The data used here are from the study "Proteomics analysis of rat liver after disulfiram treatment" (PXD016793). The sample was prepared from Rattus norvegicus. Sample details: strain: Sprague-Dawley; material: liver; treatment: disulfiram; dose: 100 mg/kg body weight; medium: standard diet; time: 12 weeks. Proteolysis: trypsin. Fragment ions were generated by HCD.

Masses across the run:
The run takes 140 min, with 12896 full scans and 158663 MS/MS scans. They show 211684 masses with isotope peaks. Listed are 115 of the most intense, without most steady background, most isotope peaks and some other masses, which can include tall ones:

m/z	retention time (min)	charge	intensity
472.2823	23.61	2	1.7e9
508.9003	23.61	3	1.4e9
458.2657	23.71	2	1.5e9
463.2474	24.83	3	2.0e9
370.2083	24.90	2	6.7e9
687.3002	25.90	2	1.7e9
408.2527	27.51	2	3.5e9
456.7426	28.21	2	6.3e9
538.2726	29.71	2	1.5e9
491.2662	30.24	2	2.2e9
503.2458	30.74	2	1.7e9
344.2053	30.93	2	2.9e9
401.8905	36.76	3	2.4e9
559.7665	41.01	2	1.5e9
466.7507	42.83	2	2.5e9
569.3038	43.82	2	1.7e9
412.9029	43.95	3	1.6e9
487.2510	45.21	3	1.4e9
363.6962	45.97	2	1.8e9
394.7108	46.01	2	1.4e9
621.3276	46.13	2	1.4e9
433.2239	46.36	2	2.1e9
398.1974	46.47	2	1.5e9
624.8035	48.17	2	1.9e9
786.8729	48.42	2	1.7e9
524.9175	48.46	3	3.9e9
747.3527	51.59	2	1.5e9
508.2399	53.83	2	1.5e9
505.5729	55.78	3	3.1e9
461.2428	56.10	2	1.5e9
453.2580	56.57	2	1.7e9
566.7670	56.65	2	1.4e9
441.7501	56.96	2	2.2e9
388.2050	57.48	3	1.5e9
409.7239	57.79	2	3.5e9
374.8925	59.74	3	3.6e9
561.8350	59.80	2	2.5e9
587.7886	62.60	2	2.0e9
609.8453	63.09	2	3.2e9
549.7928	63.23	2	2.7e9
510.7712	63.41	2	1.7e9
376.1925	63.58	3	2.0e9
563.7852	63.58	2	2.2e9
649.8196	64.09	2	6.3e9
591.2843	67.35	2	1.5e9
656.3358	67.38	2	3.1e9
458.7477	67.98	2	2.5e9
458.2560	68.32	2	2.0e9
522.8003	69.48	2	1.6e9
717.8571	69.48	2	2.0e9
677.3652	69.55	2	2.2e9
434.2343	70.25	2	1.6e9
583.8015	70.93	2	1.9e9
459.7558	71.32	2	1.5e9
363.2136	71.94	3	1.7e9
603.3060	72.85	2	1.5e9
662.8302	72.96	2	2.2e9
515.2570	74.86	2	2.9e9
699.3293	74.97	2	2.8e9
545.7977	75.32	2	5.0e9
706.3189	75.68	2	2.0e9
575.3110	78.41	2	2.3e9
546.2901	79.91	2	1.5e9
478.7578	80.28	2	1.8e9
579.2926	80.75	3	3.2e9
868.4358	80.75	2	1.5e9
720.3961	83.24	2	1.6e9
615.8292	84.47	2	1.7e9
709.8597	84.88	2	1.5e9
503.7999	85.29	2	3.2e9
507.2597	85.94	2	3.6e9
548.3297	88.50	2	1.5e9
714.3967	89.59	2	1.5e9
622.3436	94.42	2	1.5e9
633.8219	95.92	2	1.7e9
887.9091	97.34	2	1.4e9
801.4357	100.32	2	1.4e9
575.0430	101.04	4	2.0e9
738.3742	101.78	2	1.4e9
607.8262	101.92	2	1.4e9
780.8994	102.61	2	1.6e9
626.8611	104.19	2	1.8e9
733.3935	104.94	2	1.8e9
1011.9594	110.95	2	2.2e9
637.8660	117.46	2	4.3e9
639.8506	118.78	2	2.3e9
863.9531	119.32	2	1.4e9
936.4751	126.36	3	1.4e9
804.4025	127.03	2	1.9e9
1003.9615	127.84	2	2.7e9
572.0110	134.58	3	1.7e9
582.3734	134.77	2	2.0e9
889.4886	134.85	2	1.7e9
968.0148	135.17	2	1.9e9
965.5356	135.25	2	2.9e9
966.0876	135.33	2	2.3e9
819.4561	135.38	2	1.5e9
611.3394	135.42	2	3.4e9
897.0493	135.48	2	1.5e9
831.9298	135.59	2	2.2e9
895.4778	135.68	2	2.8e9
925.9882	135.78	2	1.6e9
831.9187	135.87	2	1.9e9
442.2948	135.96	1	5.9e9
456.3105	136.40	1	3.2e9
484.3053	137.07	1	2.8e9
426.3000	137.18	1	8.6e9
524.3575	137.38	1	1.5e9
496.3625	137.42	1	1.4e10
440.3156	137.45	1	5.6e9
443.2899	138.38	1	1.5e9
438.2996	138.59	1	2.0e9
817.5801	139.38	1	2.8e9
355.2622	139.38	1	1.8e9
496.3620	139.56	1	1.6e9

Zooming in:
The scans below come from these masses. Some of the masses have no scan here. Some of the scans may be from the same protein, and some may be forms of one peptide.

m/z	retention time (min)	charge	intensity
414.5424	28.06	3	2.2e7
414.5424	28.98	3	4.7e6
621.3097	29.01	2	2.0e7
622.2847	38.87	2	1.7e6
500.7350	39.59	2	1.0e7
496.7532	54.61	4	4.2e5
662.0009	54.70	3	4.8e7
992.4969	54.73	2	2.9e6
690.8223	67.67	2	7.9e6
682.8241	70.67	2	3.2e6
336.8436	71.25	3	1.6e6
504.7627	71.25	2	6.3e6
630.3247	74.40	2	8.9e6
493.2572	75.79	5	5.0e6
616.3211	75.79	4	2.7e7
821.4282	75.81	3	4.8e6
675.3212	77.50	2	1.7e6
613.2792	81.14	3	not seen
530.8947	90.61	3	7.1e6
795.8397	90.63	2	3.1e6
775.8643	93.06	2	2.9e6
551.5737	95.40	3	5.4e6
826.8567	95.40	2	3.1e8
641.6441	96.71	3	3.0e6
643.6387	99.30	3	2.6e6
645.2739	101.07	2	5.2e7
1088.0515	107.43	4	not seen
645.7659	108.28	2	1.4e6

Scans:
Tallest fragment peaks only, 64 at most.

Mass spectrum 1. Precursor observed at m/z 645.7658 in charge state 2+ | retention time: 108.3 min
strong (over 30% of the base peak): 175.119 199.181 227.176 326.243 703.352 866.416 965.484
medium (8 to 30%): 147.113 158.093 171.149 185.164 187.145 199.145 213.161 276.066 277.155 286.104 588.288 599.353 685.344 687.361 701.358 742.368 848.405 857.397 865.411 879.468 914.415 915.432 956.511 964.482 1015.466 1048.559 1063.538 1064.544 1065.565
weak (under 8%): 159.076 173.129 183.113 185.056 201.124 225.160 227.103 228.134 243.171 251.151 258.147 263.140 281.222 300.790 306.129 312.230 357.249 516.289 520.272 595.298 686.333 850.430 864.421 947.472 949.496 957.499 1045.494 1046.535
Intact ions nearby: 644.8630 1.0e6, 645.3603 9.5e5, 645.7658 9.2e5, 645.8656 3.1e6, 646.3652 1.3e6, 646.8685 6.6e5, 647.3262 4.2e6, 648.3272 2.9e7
Annotation: y1 = 175.119 | y4 = 595.298 | y5 = 742.368 | y6 = 857.397 | y7 = 914.415 | y8 = 1015.466 | b2 = 276.066 | y1-NH3 = 158.093
Sequences that fit:
1. DC[Carbamidomethyl]TGN[Deamidated]FC[Carbamidomethyl]LFR - 0.90
Protein: Serotransferrin (Tf, P12346)

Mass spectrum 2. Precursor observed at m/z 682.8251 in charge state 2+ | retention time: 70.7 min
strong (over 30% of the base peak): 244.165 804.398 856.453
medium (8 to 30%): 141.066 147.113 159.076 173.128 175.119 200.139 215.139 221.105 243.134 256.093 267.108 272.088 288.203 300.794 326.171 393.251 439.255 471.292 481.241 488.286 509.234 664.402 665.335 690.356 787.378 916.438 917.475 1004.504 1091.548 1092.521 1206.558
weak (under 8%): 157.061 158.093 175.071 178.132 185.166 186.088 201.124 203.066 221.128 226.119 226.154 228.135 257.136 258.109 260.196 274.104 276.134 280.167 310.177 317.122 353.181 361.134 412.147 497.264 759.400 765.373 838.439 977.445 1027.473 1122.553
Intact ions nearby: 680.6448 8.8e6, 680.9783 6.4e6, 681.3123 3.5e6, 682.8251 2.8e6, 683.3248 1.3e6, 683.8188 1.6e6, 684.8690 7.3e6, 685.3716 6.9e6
Annotation: y1 = 147.113 | y2 = 260.196 | y4 = 488.286 | y5 = 690.356 | y6 = 804.398 | y7 = 917.475 | y8 = 1004.504 | y9 = 1091.548 | y10 = 1206.558 | b2 = 159.076 | b3 = 274.104 | b4 = 361.134 | y6-NH3 = 787.378 | b2-H2O = 141.066 | b3-H2O = 256.093
Sequences that fit:
1. ASDSSINW[Oxidation]NNLK - 0.90
Protein: Serotransferrin (Tf, P12346)

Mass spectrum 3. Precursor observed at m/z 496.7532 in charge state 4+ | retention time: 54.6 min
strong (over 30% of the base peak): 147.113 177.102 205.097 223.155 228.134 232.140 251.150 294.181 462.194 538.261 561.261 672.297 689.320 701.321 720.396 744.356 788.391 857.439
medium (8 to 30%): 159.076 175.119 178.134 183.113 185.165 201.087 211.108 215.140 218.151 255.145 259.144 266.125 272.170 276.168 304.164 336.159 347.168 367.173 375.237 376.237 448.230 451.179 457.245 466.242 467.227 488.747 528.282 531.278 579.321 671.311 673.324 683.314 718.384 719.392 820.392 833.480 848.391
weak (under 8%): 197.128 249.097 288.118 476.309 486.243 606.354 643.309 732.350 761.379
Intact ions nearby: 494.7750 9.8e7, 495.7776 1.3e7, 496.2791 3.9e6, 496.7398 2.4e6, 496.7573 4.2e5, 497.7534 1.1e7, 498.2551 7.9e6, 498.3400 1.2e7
Annotation: y1 = 147.113 | y2 = 218.151 | y10(2+) = 531.278 | b2 = 266.125 | b3 = 367.173 | b4 = 466.242 | b5 = 579.321 | b2-NH3 = 249.097 | b4-H2O = 448.230
Sequences that fit:
1. HQTVLENTN[Deamidated]GKNTAAWAK - 0.40
2. HQTVLEN[Deamidated]TNGKNTAAWAK - 0.05
3. HQTVLENTNGKN[Deamidated]TAAWAK - 0.05
Protein: Serotransferrin (Tf, P12346), if the peptide is right

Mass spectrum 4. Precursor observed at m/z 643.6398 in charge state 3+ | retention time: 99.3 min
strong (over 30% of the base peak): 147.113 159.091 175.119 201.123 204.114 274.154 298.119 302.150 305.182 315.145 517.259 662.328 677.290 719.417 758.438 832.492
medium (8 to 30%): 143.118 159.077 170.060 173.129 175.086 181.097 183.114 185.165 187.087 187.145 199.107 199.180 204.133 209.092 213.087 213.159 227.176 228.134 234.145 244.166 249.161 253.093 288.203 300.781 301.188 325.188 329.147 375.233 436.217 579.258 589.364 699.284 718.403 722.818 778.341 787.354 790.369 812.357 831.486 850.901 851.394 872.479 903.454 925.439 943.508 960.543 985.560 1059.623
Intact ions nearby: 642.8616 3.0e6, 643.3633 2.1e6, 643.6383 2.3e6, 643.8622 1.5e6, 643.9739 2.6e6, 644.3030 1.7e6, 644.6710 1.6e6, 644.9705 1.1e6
Annotation: y1 = 147.113 | y3 = 305.182 | y5 = 517.259 | y6 = 677.290 | y7 = 790.369 | y8 = 903.454 | y12(2+) = 722.818 | y14(2+) = 850.901 | y13-NH3(2+) = 778.341 | a2 = 201.123
Sequences that fit:
1. DLKQEDFQLLC[Carbamidomethyl]PDGTK + a sodium ion in place of a proton (+21.982 Da) (site open) - 0.90
Protein: Serotransferrin (Tf, P12346)

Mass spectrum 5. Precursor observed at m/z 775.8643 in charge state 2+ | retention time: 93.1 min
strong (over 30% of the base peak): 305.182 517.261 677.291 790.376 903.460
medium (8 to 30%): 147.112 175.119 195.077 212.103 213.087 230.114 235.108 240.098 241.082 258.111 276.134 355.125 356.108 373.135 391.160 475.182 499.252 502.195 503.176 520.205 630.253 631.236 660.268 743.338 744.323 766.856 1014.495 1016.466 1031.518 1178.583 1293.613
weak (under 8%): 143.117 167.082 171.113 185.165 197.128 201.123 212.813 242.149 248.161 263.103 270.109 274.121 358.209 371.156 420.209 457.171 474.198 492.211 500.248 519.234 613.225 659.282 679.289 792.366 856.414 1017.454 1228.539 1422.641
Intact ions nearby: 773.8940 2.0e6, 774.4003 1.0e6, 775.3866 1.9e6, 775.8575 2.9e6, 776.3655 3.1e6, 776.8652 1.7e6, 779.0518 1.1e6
Against scan 4, this peptide measures about 378.18 Da lighter. Recurring here: that scan's y1, y3, y5, y6, y7 and y8.
Annotation: y1 = 147.112 | y2 = 248.161 | y3 = 305.182 | y4 = 420.209 | y5 = 517.261 | y6 = 677.291 | y7 = 790.376 | y8 = 903.460 | y9 = 1031.518 | y10 = 1178.583 | y11 = 1293.613 | b2 = 258.111 | b3 = 373.135 | b4 = 520.205 | y5-H2O = 499.252 | y6-H2O = 659.282 | y6-NH3 = 660.268 | y9-NH3 = 1014.495 | b2-H2O = 240.098 | b2-NH3 = 241.082 | b3-H2O = 355.125 | b3-NH3 = 356.108 | b4-H2O = 502.195 | b4-NH3 = 503.176 | b5-H2O = 630.253 | b5-NH3 = 631.236 | b6-H2O = 743.338 | b6-NH3 = 744.323 | b7-H2O = 856.414 | b10-H2O = 1228.539 | a2 = 230.114 | a4 = 492.211 | p-H2O(2+) = 766.856 | internal-PD = 213.087 | internal-DF-CO = 235.108 | internal-QL = 242.149 | internal-DF = 263.103 | internal-PDG = 270.109 | internal-LC[Carbamidomethyl] = 274.121 | internal-FQ = 276.134 | internal-PDGT = 371.156 | internal-DFQ = 391.160
Sequences that fit:
1. QEDFQLLC[Carbamidomethyl]PDGTK - 0.99
Protein: Serotransferrin (Tf, P12346)

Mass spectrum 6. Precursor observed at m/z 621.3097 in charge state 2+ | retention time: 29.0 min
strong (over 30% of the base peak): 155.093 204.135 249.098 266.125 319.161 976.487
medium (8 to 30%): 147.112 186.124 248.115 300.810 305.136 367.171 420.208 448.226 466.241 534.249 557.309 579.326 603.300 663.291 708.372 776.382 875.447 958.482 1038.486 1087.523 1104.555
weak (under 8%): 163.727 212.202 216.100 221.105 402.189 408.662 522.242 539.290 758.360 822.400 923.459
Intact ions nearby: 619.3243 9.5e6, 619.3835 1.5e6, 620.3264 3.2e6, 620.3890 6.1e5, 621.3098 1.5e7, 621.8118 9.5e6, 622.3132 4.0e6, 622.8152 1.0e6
Annotation: y1 = 147.112 | y2 = 204.135 | y3 = 319.161 | y4 = 420.208 | y5 = 534.249 | y6 = 663.291 | y7 = 776.382 | y8 = 875.447 | y9 = 976.487 | y10 = 1104.555 | b2 = 266.125 | b3 = 367.171 | b4 = 466.241 | b5 = 579.326 | b6 = 708.372 | b7 = 822.400 | b8 = 923.459 | b9 = 1038.486 | y2-H2O = 186.124 | y7-H2O = 758.360 | y9-H2O = 958.482 | y10-NH3 = 1087.523 | b2-H2O = 248.115 | b2-NH3 = 249.098 | b4-H2O = 448.226 | internal-NT = 216.100
Sequences that fit:
1. HQTVLENTN[Deamidated]GK - 0.99
Protein: Serotransferrin (Tf, P12346)

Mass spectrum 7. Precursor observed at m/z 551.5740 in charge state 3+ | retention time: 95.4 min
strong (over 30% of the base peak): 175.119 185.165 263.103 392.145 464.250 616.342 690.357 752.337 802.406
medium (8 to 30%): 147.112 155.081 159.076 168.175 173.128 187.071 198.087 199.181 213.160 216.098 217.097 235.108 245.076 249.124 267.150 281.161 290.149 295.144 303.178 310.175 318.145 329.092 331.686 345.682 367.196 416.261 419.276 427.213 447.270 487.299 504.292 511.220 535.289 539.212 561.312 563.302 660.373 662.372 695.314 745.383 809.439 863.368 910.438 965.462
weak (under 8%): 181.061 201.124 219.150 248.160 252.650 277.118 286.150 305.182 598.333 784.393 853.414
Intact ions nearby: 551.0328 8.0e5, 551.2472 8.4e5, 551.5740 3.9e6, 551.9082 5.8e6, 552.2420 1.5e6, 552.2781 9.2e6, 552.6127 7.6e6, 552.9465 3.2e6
Annotation: y1 = 147.112 | y2 = 310.175 | y3 = 367.196 | y4 = 464.250 | y5 = 535.289 | y6 = 695.314 | y7 = 752.337 | b2 = 263.103 | b3 = 392.145 | b4 = 539.212 | y8-NH3 = 863.368 | a2 = 235.108 | a4 = 511.220 | internal-PGY = 318.145
Sequences that fit:
1. FDEFFSQGC[Carbamidomethyl]APGYK - 0.99
Protein: Serotransferrin (Tf, P12346)

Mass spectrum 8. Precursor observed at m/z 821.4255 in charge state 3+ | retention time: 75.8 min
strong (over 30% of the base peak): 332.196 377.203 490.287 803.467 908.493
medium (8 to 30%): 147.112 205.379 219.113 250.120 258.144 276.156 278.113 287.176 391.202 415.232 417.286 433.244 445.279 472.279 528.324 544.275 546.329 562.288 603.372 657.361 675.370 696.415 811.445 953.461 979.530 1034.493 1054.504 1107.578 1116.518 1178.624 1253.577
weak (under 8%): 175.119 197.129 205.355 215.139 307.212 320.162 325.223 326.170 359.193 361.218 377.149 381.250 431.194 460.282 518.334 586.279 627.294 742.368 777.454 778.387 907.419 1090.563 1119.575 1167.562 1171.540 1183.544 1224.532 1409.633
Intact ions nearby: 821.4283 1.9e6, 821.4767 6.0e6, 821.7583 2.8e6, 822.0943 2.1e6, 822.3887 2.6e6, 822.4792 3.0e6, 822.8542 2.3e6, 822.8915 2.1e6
Annotation: y1 = 175.119 | y3 = 361.218 | y4 = 460.282 | y6 = 696.415 | y7 = 811.445 | y8 = 908.493 | y9 = 979.530 | y10 = 1107.578 | y11 = 1178.624 | b3 = 325.223 | b9 = 1034.493 | b10 = 1171.540 | b10(2+) = 586.279 | b13(2+) = 742.368 | y10-NH3 = 1090.563 | b3-H2O = 307.212
Sequences that fit:
1. KPVTEFATC[Carbamidomethyl]HLAQAPN[Deamidated]HVVVSR - 0.99
Protein: Serotransferrin (Tf, P12346)

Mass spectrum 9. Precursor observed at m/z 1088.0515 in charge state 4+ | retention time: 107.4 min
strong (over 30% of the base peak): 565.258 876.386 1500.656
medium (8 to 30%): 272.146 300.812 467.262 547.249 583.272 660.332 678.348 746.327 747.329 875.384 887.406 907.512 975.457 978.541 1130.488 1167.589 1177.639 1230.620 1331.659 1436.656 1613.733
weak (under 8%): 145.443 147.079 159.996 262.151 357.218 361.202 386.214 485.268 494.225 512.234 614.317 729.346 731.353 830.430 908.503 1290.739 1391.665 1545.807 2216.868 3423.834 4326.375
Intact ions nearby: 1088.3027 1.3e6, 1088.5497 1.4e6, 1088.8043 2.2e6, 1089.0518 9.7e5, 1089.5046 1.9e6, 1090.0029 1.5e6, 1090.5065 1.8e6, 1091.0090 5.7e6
Annotation: y2 = 262.151 | y8 = 907.512 | y9 = 978.541 | y11 = 1177.639 | y12 = 1290.739 | y35(3+) = 1331.659 | b3 = 357.218 | b4 = 485.268 | b5 = 614.317 | b6 = 729.346 | b10 = 1230.620 | b4-H2O = 467.262 | b8-NH3(2+) = 494.225
Sequences that fit:
1. DLKQEDFQLLC[Carbamidomethyl]PDGTKKPVTEFATC[Carbamidomethyl]HLAQAPNHVVVSR - 0.90
Protein: Serotransferrin (Tf, P12346)

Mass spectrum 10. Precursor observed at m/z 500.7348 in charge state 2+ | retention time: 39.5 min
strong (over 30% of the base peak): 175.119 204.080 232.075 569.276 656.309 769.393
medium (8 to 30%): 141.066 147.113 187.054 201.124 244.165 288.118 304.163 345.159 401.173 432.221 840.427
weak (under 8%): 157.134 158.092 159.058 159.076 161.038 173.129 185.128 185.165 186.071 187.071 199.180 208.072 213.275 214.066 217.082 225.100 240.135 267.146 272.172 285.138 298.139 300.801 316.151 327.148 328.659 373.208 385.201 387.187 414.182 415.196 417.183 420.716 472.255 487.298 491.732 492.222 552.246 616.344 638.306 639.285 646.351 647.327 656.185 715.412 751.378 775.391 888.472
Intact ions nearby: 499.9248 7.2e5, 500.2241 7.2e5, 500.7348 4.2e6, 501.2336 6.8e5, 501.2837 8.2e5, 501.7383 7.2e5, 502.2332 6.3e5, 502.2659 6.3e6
Annotation: y1 = 175.119 | y2 = 304.163 | y3 = 432.221 | y4 = 569.276 | y5 = 656.309 | y5(2+) = 328.659 | y6 = 769.393 | y6(2+) = 385.201 | y7 = 840.427 | y7(2+) = 420.716 | b2 = 232.075 | b3 = 345.159 | y1-NH3 = 158.092 | y3-NH3 = 415.196 | y4-NH3 = 552.246 | y5-H2O = 638.306 | y5-NH3 = 639.285 | y6-H2O = 751.378 | b2-H2O = 214.066 | b3-H2O = 327.148 | b4-H2O = 414.182 | a2 = 204.080 | p-H2O(2+) = 491.732 | p-NH3(2+) = 492.222 | internal-AL-CO = 157.134 | internal-LS-CO = 173.129 | internal-AL = 185.128 | internal-LS = 201.124 | internal-SH = 225.100
Sequences that fit:
1. C[Carbamidomethyl]ALSHQER - 0.99
Protein: Serotransferrin (Tf, P12346)

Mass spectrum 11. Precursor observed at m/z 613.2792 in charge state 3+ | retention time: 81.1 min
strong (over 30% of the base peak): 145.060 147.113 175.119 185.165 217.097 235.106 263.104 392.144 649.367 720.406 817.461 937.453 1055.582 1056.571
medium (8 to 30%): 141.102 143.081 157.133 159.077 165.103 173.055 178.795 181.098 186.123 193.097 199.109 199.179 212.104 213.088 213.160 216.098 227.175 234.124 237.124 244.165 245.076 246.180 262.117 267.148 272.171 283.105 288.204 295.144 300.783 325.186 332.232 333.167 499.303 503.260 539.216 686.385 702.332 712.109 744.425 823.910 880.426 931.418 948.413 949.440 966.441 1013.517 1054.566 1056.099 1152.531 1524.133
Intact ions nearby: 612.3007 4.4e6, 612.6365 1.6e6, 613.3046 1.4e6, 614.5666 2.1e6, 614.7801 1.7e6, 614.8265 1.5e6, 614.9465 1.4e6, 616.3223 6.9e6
Relative to scan 7, the neutral mass is about 185.12 Da heavier. Recurring here: that scan's b2, b3, b4 and y1. Moved by the same mass: scan 7's y4 to 649.367 (y5 here), y5 to 720.406 (y6 here), y6 to 880.426 (y7 here), y7 to 937.453 (y8 here).
Annotation: y1 = 147.113 | y2 = 332.232 | y5 = 649.367 | y5(2+) = 325.186 | y6 = 720.406 | y7 = 880.426 | y8 = 937.453 | y10 = 1152.531 | b2 = 263.104 | b3 = 392.144 | b4 = 539.216 | a2 = 235.106 | internal-PGYK[Carbamidomethyl] = 503.260
Sequences that fit:
1. FDEFFSQGC[Carbamidomethyl]APGYK[Carbamidomethyl]K - 0.85
Protein: Serotransferrin (Tf, P12346)

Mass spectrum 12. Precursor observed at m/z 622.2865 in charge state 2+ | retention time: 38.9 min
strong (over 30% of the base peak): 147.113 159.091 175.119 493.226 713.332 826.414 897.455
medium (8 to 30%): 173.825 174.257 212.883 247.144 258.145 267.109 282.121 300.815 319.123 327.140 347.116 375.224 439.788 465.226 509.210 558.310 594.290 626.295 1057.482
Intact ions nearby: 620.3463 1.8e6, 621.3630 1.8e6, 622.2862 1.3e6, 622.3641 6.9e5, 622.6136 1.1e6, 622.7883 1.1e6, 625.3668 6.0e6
Annotation: y1 = 175.119 | y4 = 626.295 | y5 = 713.332 | y6 = 826.414 | y7 = 897.455 | y8 = 1057.482 | b2 = 347.116 | a2 = 319.123 | internal-SH[Carbamidomethyl] = 282.121 | Imm-W = 159.091
Sequences that fit:
1. WC[Carbamidomethyl]ALSH[Carbamidomethyl]QER - 0.65
2. WC[Carbamidomethyl]ALSHQE[Carbamidomethyl]R - 0.05
Same sequence; the site is what is uncertain.
Protein: Serotransferrin (Tf, P12346), if the peptide is right

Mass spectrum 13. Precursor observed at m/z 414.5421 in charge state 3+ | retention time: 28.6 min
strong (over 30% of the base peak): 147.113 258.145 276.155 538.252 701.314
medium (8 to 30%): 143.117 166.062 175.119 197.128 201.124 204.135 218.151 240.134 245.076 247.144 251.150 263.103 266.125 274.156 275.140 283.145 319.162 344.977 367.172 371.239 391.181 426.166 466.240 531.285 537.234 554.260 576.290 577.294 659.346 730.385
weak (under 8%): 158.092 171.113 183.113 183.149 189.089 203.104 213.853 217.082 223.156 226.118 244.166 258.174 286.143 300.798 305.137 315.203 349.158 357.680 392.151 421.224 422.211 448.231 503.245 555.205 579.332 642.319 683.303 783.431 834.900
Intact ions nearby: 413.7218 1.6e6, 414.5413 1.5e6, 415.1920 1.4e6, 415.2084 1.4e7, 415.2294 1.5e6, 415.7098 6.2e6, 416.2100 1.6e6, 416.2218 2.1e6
The same neutral mass as scan 6, in a different charge state and at about the same time. The peaks in common include scan 6's b2, b3, b4, b5, y1, y2 and y3.
Annotation: y1 = 147.113 | y2 = 204.135 | y3 = 319.162 | b2 = 266.125 | b3 = 367.172 | b4 = 466.240 | b5 = 579.332 | b3-H2O = 349.158 | b4-H2O = 448.231
Sequences that fit:
1. HQTVLENTN[Deamidated]GK - 0.75
Protein: Serotransferrin (Tf, P12346), if the peptide is right

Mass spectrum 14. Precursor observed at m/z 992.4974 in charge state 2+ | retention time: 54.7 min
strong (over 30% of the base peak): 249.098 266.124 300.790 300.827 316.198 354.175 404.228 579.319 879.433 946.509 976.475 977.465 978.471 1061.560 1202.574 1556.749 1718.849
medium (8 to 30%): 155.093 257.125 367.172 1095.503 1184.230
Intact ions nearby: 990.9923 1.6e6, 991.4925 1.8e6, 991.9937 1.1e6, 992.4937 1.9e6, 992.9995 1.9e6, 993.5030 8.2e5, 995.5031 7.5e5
Against scan 6, this peptide measures about 742.38 Da heavier. The peaks in common include that scan's b2, b3 and b5. Shifted by that mass: that scan's y2 to 946.509 (y9 here).
Annotation: y3 = 404.228 | y9 = 946.509 | b2 = 266.124 | b3 = 367.172 | b5 = 579.319 | b10 = 1095.503 | b2-NH3 = 249.098
Sequences that fit:
1. HQTVLENTN[Deamidated]GKNTAAWAK - 0.80
Protein: Serotransferrin (Tf, P12346), if the peptide is right

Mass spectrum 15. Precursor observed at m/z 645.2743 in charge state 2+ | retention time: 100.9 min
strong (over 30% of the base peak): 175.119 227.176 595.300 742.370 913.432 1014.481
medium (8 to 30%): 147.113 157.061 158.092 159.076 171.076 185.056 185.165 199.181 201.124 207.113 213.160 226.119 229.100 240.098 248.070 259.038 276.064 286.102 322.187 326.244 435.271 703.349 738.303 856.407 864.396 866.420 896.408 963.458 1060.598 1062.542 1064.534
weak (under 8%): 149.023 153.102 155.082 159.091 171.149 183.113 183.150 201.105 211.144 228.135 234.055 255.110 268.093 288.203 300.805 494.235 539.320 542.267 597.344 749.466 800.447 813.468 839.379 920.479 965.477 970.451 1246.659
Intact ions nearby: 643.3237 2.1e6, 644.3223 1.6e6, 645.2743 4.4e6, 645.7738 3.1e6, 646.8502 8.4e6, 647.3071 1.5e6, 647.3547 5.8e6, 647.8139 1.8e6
Against scan 1, the neutral mass is about 0.98 Da lighter. Shared peaks include that scan's b2, y1, y4 and y5. Moved by the same mass: scan 1's y6 to 856.407, y7 to 913.432, y8 to 1014.481.
Annotation: y1 = 175.119 | y2 = 322.187 | y3 = 435.271 | y4 = 595.300 | y5 = 742.370 | y6 = 856.407 | y7 = 913.432 | y8 = 1014.481 | b2 = 276.064 | y1-NH3 = 158.092 | y6-NH3 = 839.379 | y7-NH3 = 896.408 | a2 = 248.070 | internal-TG = 159.076
Sequences that fit:
1. DC[Carbamidomethyl]TGNFC[Carbamidomethyl]LFR - 0.99
Protein: Serotransferrin (Tf, P12346)

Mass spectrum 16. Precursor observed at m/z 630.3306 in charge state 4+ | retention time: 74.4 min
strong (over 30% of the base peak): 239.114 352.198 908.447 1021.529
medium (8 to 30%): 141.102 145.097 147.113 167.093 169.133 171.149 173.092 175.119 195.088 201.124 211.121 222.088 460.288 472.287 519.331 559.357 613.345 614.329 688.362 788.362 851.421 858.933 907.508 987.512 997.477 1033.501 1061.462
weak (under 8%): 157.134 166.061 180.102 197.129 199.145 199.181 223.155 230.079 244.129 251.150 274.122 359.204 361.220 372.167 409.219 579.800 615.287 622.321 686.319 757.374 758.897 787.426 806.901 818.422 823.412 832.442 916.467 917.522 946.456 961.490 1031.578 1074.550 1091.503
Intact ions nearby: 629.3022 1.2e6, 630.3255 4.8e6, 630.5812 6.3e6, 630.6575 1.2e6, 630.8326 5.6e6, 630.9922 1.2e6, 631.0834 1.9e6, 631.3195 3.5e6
Annotation: y1 = 175.119 | y3 = 361.220 | y4 = 460.288 | y5 = 559.357 | y8 = 907.508
Sequences that fit:
1. K[Carbamidomethyl]PVTEFATC[Carbamidomethyl]HLAQAPNHVVVSR - 0.20
2. KPVTEFATC[Carbamidomethyl]H[Carbamidomethyl]LAQAPNHVVVSR - 0.10
Same sequence; the site is what is uncertain.
Protein: Serotransferrin (Tf, P12346), if the peptide is right

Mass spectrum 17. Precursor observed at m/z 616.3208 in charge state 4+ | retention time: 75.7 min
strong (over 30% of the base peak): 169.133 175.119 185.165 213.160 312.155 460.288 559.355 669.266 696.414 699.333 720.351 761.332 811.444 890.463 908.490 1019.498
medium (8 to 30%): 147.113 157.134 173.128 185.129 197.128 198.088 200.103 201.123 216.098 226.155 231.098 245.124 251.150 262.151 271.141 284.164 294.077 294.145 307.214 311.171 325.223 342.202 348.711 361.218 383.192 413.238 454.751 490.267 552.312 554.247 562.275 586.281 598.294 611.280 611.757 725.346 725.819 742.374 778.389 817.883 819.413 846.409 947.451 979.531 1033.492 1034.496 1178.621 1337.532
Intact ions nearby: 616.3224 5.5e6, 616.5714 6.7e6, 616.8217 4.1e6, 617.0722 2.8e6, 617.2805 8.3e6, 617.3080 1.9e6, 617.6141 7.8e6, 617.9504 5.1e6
The same neutral mass as scan 8, at another charge and at about the same time. Recurring here: that scan's y1, y3, y4, y6, y7, y8, y9 and y11.
Annotation: y1 = 175.119 | y2 = 262.151 | y3 = 361.218 | y4 = 460.288 | y5 = 559.355 | y6 = 696.414 | y6(2+) = 348.711 | y7 = 811.444 | y8 = 908.490 | y8(2+) = 454.751 | y9 = 979.531 | y9(2+) = 490.267 | y11 = 1178.621 | b2 = 226.155 | b3 = 325.223 | b9 = 1034.496 | b10(2+) = 586.281 | b13(2+) = 742.374 | y2-NH3 = 245.124 | b3-H2O = 307.214 | internal-AQA = 271.141
Sequences that fit:
1. KPVTEFATC[Carbamidomethyl]HLAQAPN[Deamidated]HVVVSR - 0.99
Protein: Serotransferrin (Tf, P12346)

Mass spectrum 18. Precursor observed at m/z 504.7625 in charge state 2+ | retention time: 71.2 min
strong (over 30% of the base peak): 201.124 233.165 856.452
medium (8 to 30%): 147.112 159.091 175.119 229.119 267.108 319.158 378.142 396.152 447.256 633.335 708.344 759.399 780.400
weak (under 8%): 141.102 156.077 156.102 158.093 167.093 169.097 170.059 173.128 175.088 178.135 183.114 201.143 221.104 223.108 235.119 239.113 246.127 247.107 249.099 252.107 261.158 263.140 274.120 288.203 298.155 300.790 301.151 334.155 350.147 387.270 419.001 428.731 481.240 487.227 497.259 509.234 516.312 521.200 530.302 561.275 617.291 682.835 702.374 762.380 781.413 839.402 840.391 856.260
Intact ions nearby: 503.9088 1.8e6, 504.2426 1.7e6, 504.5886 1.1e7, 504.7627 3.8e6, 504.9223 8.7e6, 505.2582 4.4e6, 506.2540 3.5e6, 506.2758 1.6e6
Annotation: y1 = 147.112 | y3 = 319.158 | y4 = 447.256 | y5 = 633.335 | y6 = 780.400 | b2 = 229.119 | y3-H2O = 301.151 | y6-H2O = 762.380 | a2 = 201.124 | internal-WKGD = 487.227 | Imm-W = 159.091
Sequences that fit:
1. DLFWKGDK - 0.99
Protein: Serotransferrin (Tf, P12346)
Probably mixed in: FLEEHPGGEEVLR, charge 3, m/z 504.59; its peaks: y1 = 175.119 | b2 = 261.158 | y2 = 288.203 | y3 = 387.270 | y4 = 516.312 | y6 = 702.374 | y7 = 759.399 | y8 = 856.452

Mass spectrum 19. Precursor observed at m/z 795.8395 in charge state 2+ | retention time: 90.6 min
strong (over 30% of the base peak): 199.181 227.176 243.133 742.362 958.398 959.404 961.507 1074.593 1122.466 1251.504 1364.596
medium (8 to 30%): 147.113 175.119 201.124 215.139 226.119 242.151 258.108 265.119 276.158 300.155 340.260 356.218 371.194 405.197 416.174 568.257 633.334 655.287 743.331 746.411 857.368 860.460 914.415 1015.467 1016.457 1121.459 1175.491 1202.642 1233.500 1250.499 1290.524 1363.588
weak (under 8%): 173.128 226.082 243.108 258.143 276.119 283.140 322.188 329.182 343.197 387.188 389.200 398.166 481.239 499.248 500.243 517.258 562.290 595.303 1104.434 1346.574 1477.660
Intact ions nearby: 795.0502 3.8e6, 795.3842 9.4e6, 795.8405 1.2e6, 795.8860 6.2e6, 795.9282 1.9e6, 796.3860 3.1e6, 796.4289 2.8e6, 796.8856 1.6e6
Relative to scan 1, the neutral mass is about 300.15 Da heavier. Shared peaks include scan 1's y1, y4, y5, y7 and y8.
Annotation: y1 = 175.119 | y2 = 322.188 | y4 = 595.303 | y5 = 742.362 | y7 = 914.415 | y8 = 1015.467 | y9 = 1175.491 | y10 = 1290.524 | b4 = 416.174 | b3-H2O = 283.140 | b4-H2O = 398.166
Sequences that fit:
1. GDKDC[Carbamidomethyl]TGN[Deamidated]FC[Carbamidomethyl]LFR - 0.85
Protein: Serotransferrin (Tf, P12346)

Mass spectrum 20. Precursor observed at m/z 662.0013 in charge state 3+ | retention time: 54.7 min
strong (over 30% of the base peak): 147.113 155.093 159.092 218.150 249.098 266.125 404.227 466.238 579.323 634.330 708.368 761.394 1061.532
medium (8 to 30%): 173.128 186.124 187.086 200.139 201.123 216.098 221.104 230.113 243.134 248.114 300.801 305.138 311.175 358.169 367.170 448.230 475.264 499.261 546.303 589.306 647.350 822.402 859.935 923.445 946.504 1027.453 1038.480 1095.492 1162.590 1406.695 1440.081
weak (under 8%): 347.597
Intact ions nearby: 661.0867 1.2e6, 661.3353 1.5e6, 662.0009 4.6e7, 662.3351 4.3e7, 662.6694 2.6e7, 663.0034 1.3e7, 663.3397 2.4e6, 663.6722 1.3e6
Relative to scan 6, this peptide measures about 742.38 Da heavier. The peaks in common include that scan's b3, b4, b5, b6, b7, b8, b9 and y1. Shifted by that mass: scan 6's y2 to 946.504 (y9 here), y3 to 1061.532 (y10 here), y4 to 1162.590 (y11 here).
Annotation: y1 = 147.113 | y2 = 218.150 | y3 = 404.227 | y4 = 475.264 | y5 = 546.303 | y6 = 647.350 | y7 = 761.394 | y9 = 946.504 | y10 = 1061.532 | y11 = 1162.590 | y16(2+) = 859.935 | b2 = 266.125 | b3 = 367.170 | b4 = 466.238 | b5 = 579.323 | b6 = 708.368 | b7 = 822.402 | b8 = 923.445 | b9 = 1038.480 | b10 = 1095.492 | y2-H2O = 200.139 | y2-NH3 = 201.123 | b2-H2O = 248.114 | b2-NH3 = 249.098 | b4-H2O = 448.230 | internal-GK = 186.124 | internal-NT = 216.098 | internal-QT = 230.113 | internal-LE = 243.134 | internal-NTAA = 358.169 | Imm-W = 159.092
Sequences that fit:
1. HQTVLENTN[Deamidated]GKNTAAWAK - 0.99
Protein: Serotransferrin (Tf, P12346)

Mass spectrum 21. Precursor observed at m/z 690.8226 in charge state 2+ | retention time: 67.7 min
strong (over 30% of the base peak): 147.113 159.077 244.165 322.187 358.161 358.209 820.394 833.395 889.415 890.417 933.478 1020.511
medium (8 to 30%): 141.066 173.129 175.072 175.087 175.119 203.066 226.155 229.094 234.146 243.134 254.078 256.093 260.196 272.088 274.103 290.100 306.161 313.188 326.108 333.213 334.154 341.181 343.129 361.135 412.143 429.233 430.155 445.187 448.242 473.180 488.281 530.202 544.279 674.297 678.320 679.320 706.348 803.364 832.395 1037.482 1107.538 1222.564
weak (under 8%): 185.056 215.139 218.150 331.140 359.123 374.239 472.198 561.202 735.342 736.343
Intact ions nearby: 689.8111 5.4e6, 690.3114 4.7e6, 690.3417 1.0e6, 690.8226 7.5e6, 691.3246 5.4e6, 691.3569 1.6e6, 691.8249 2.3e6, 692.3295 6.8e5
Against scan 2, the neutral mass is about 15.99 Da heavier. Recurring here: that scan's b2, b3, b4, y1, y2 and y4. Moved by the same mass: scan 2's y5 to 706.348, y6 to 820.394, y7 to 933.478, y8 to 1020.511, y9 to 1107.538.
Annotation: y1 = 147.113 | y2 = 260.196 | y3 = 374.239 | y4 = 488.281 | y5 = 706.348 | y6 = 820.394 | y7 = 933.478 | y8 = 1020.511 | y9 = 1107.538 | y10 = 1222.564 | b2 = 159.077 | b3 = 274.103 | b4 = 361.135 | y6-NH3 = 803.364 | b2-H2O = 141.066 | b3-H2O = 256.093 | b5-H2O = 430.155 | internal-SDS-H2O = 272.088 | internal-SDS = 290.100 | internal-NW[Dioxidation]NN = 561.202
Sequences that fit:
1. ASDSSINW[Dioxidation]NNLK - 0.90
Protein: Serotransferrin (Tf, P12346)

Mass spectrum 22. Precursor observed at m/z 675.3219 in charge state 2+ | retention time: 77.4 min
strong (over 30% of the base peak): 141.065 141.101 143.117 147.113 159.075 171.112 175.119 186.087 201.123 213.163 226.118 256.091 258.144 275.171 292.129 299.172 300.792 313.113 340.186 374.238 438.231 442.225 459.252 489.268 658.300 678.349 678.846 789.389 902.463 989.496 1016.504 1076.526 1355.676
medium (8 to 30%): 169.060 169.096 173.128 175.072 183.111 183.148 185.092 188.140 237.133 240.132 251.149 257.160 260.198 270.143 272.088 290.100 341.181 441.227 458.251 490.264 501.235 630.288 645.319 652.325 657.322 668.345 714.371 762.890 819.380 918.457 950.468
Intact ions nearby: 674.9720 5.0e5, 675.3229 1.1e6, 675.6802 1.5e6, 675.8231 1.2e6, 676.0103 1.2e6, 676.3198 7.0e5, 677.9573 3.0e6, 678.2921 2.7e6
Compared with scan 2, the neutral mass is about 15.01 Da lighter. Recurring here: that scan's b2, y1 and y2. Shifted by that mass: that scan's y6 to 789.389, y7 to 902.463, y8 to 989.496, y9 to 1076.526.
Annotation: y1 = 147.113 | y2 = 260.198 | y3 = 374.238 | y4 = 489.268 | y6 = 789.389 | y7 = 902.463 | y8 = 989.496 | y9 = 1076.526 | b2 = 159.075 | b2-H2O = 141.065 | b3-H2O = 256.091
Sequences that fit:
1. ASDSSINWN[Deamidated]NLK - 0.95
Protein: Serotransferrin (Tf, P12346)

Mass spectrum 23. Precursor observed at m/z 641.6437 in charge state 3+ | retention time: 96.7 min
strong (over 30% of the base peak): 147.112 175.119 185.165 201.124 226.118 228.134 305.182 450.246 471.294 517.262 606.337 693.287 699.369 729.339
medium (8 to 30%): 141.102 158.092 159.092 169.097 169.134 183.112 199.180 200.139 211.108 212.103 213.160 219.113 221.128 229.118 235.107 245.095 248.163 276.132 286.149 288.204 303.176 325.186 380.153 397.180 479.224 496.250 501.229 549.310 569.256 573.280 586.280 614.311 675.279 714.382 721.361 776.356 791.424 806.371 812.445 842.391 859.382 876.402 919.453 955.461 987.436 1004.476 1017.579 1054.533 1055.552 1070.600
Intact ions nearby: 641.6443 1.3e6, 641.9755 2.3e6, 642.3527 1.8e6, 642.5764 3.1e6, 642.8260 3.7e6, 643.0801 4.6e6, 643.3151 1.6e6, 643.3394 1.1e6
Compared with scan 5, this peptide measures about 372.20 Da heavier. The peaks in common include scan 5's y1, y2 and y3.
Annotation: y1 = 147.112 | y2 = 248.163 | y3 = 305.182 | y6 = 693.287 | y7 = 806.371 | y8 = 919.453 | b2 = 229.118 | b5 = 614.311 | b6 = 729.339 | b7 = 876.402 | b8 = 1004.476 | y6-H2O = 675.279 | b2-H2O = 211.108 | b7-NH3 = 859.382 | b8-NH3 = 987.436 | a2 = 201.124 | internal-KQED = 501.229
Sequences that fit:
1. DLKQEDFQLLC[Carbamidomethyl]P[Oxidation]DGTK - 0.70
Protein: Serotransferrin (Tf, P12346), if the peptide is right

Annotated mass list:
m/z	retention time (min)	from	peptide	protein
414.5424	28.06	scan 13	HQTVLENTN[Deamidated]GK (uncertain)	Tf, if the peptide is right
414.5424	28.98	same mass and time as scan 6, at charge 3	HQTVLENTN[Deamidated]GK	Tf
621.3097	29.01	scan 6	HQTVLENTN[Deamidated]GK	Tf
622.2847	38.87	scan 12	WC[Carbamidomethyl]ALSH[Carbamidomethyl]QER (uncertain)	Tf, if the peptide is right
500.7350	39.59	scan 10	C[Carbamidomethyl]ALSHQER	Tf
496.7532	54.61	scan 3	HQTVLENTN[Deamidated]GKNTAAWAK (only a guess)	Tf, if the peptide is right
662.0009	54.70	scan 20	HQTVLENTN[Deamidated]GKNTAAWAK	Tf
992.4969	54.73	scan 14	HQTVLENTN[Deamidated]GKNTAAWAK (uncertain)	Tf, if the peptide is right
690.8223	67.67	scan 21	ASDSSINW[Dioxidation]NNLK	Tf
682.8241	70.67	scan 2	ASDSSINW[Oxidation]NNLK	Tf
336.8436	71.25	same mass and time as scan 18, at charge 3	DLFWKGDK	Tf
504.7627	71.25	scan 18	DLFWKGDK	Tf
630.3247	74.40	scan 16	K[Carbamidomethyl]PVTEFATC[Carbamidomethyl]HLAQAPNHVVVSR (only a guess)	Tf, if the peptide is right
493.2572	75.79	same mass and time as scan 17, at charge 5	KPVTEFATC[Carbamidomethyl]HLAQAPN[Deamidated]HVVVSR	Tf
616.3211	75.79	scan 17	KPVTEFATC[Carbamidomethyl]HLAQAPN[Deamidated]HVVVSR	Tf
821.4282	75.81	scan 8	KPVTEFATC[Carbamidomethyl]HLAQAPN[Deamidated]HVVVSR	Tf
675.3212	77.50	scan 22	ASDSSINWN[Deamidated]NLK	Tf
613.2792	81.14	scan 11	FDEFFSQGC[Carbamidomethyl]APGYK[Carbamidomethyl]K	Tf
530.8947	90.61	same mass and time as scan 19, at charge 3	GDKDC[Carbamidomethyl]TGN[Deamidated]FC[Carbamidomethyl]LFR	Tf
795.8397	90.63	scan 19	GDKDC[Carbamidomethyl]TGN[Deamidated]FC[Carbamidomethyl]LFR	Tf
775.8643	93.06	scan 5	QEDFQLLC[Carbamidomethyl]PDGTK	Tf
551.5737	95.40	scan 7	FDEFFSQGC[Carbamidomethyl]APGYK	Tf
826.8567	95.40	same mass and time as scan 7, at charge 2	FDEFFSQGC[Carbamidomethyl]APGYK	Tf
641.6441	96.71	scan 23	DLKQEDFQLLC[Carbamidomethyl]P[Oxidation]DGTK (uncertain)	Tf, if the peptide is right
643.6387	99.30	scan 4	DLKQEDFQLLC[Carbamidomethyl]PDGTK, carrying a sodium ion in place of a proton (+21.982 Da) at an undetermined site	Tf
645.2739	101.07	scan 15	DC[Carbamidomethyl]TGNFC[Carbamidomethyl]LFR	Tf
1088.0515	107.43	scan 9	DLKQEDFQLLC[Carbamidomethyl]PDGTKKPVTEFATC[Carbamidomethyl]HLAQAPNHVVVSR	Tf
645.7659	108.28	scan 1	DC[Carbamidomethyl]TGN[Deamidated]FC[Carbamidomethyl]LFR	Tf

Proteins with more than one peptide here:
- Scans 1, 2, 4, 5, 6, 7, 8, 9, 10, 11, 15, 17, 18, 19, 20, 21 and 22: 13 peptides of Serotransferrin (Tf, P12346). These scans cover residues 363-370, 455-466, 497-511, 554-609 and 625-642 of its 698 residues. Scans 3, 12, 13, 14, 16 and 23 may belong here too.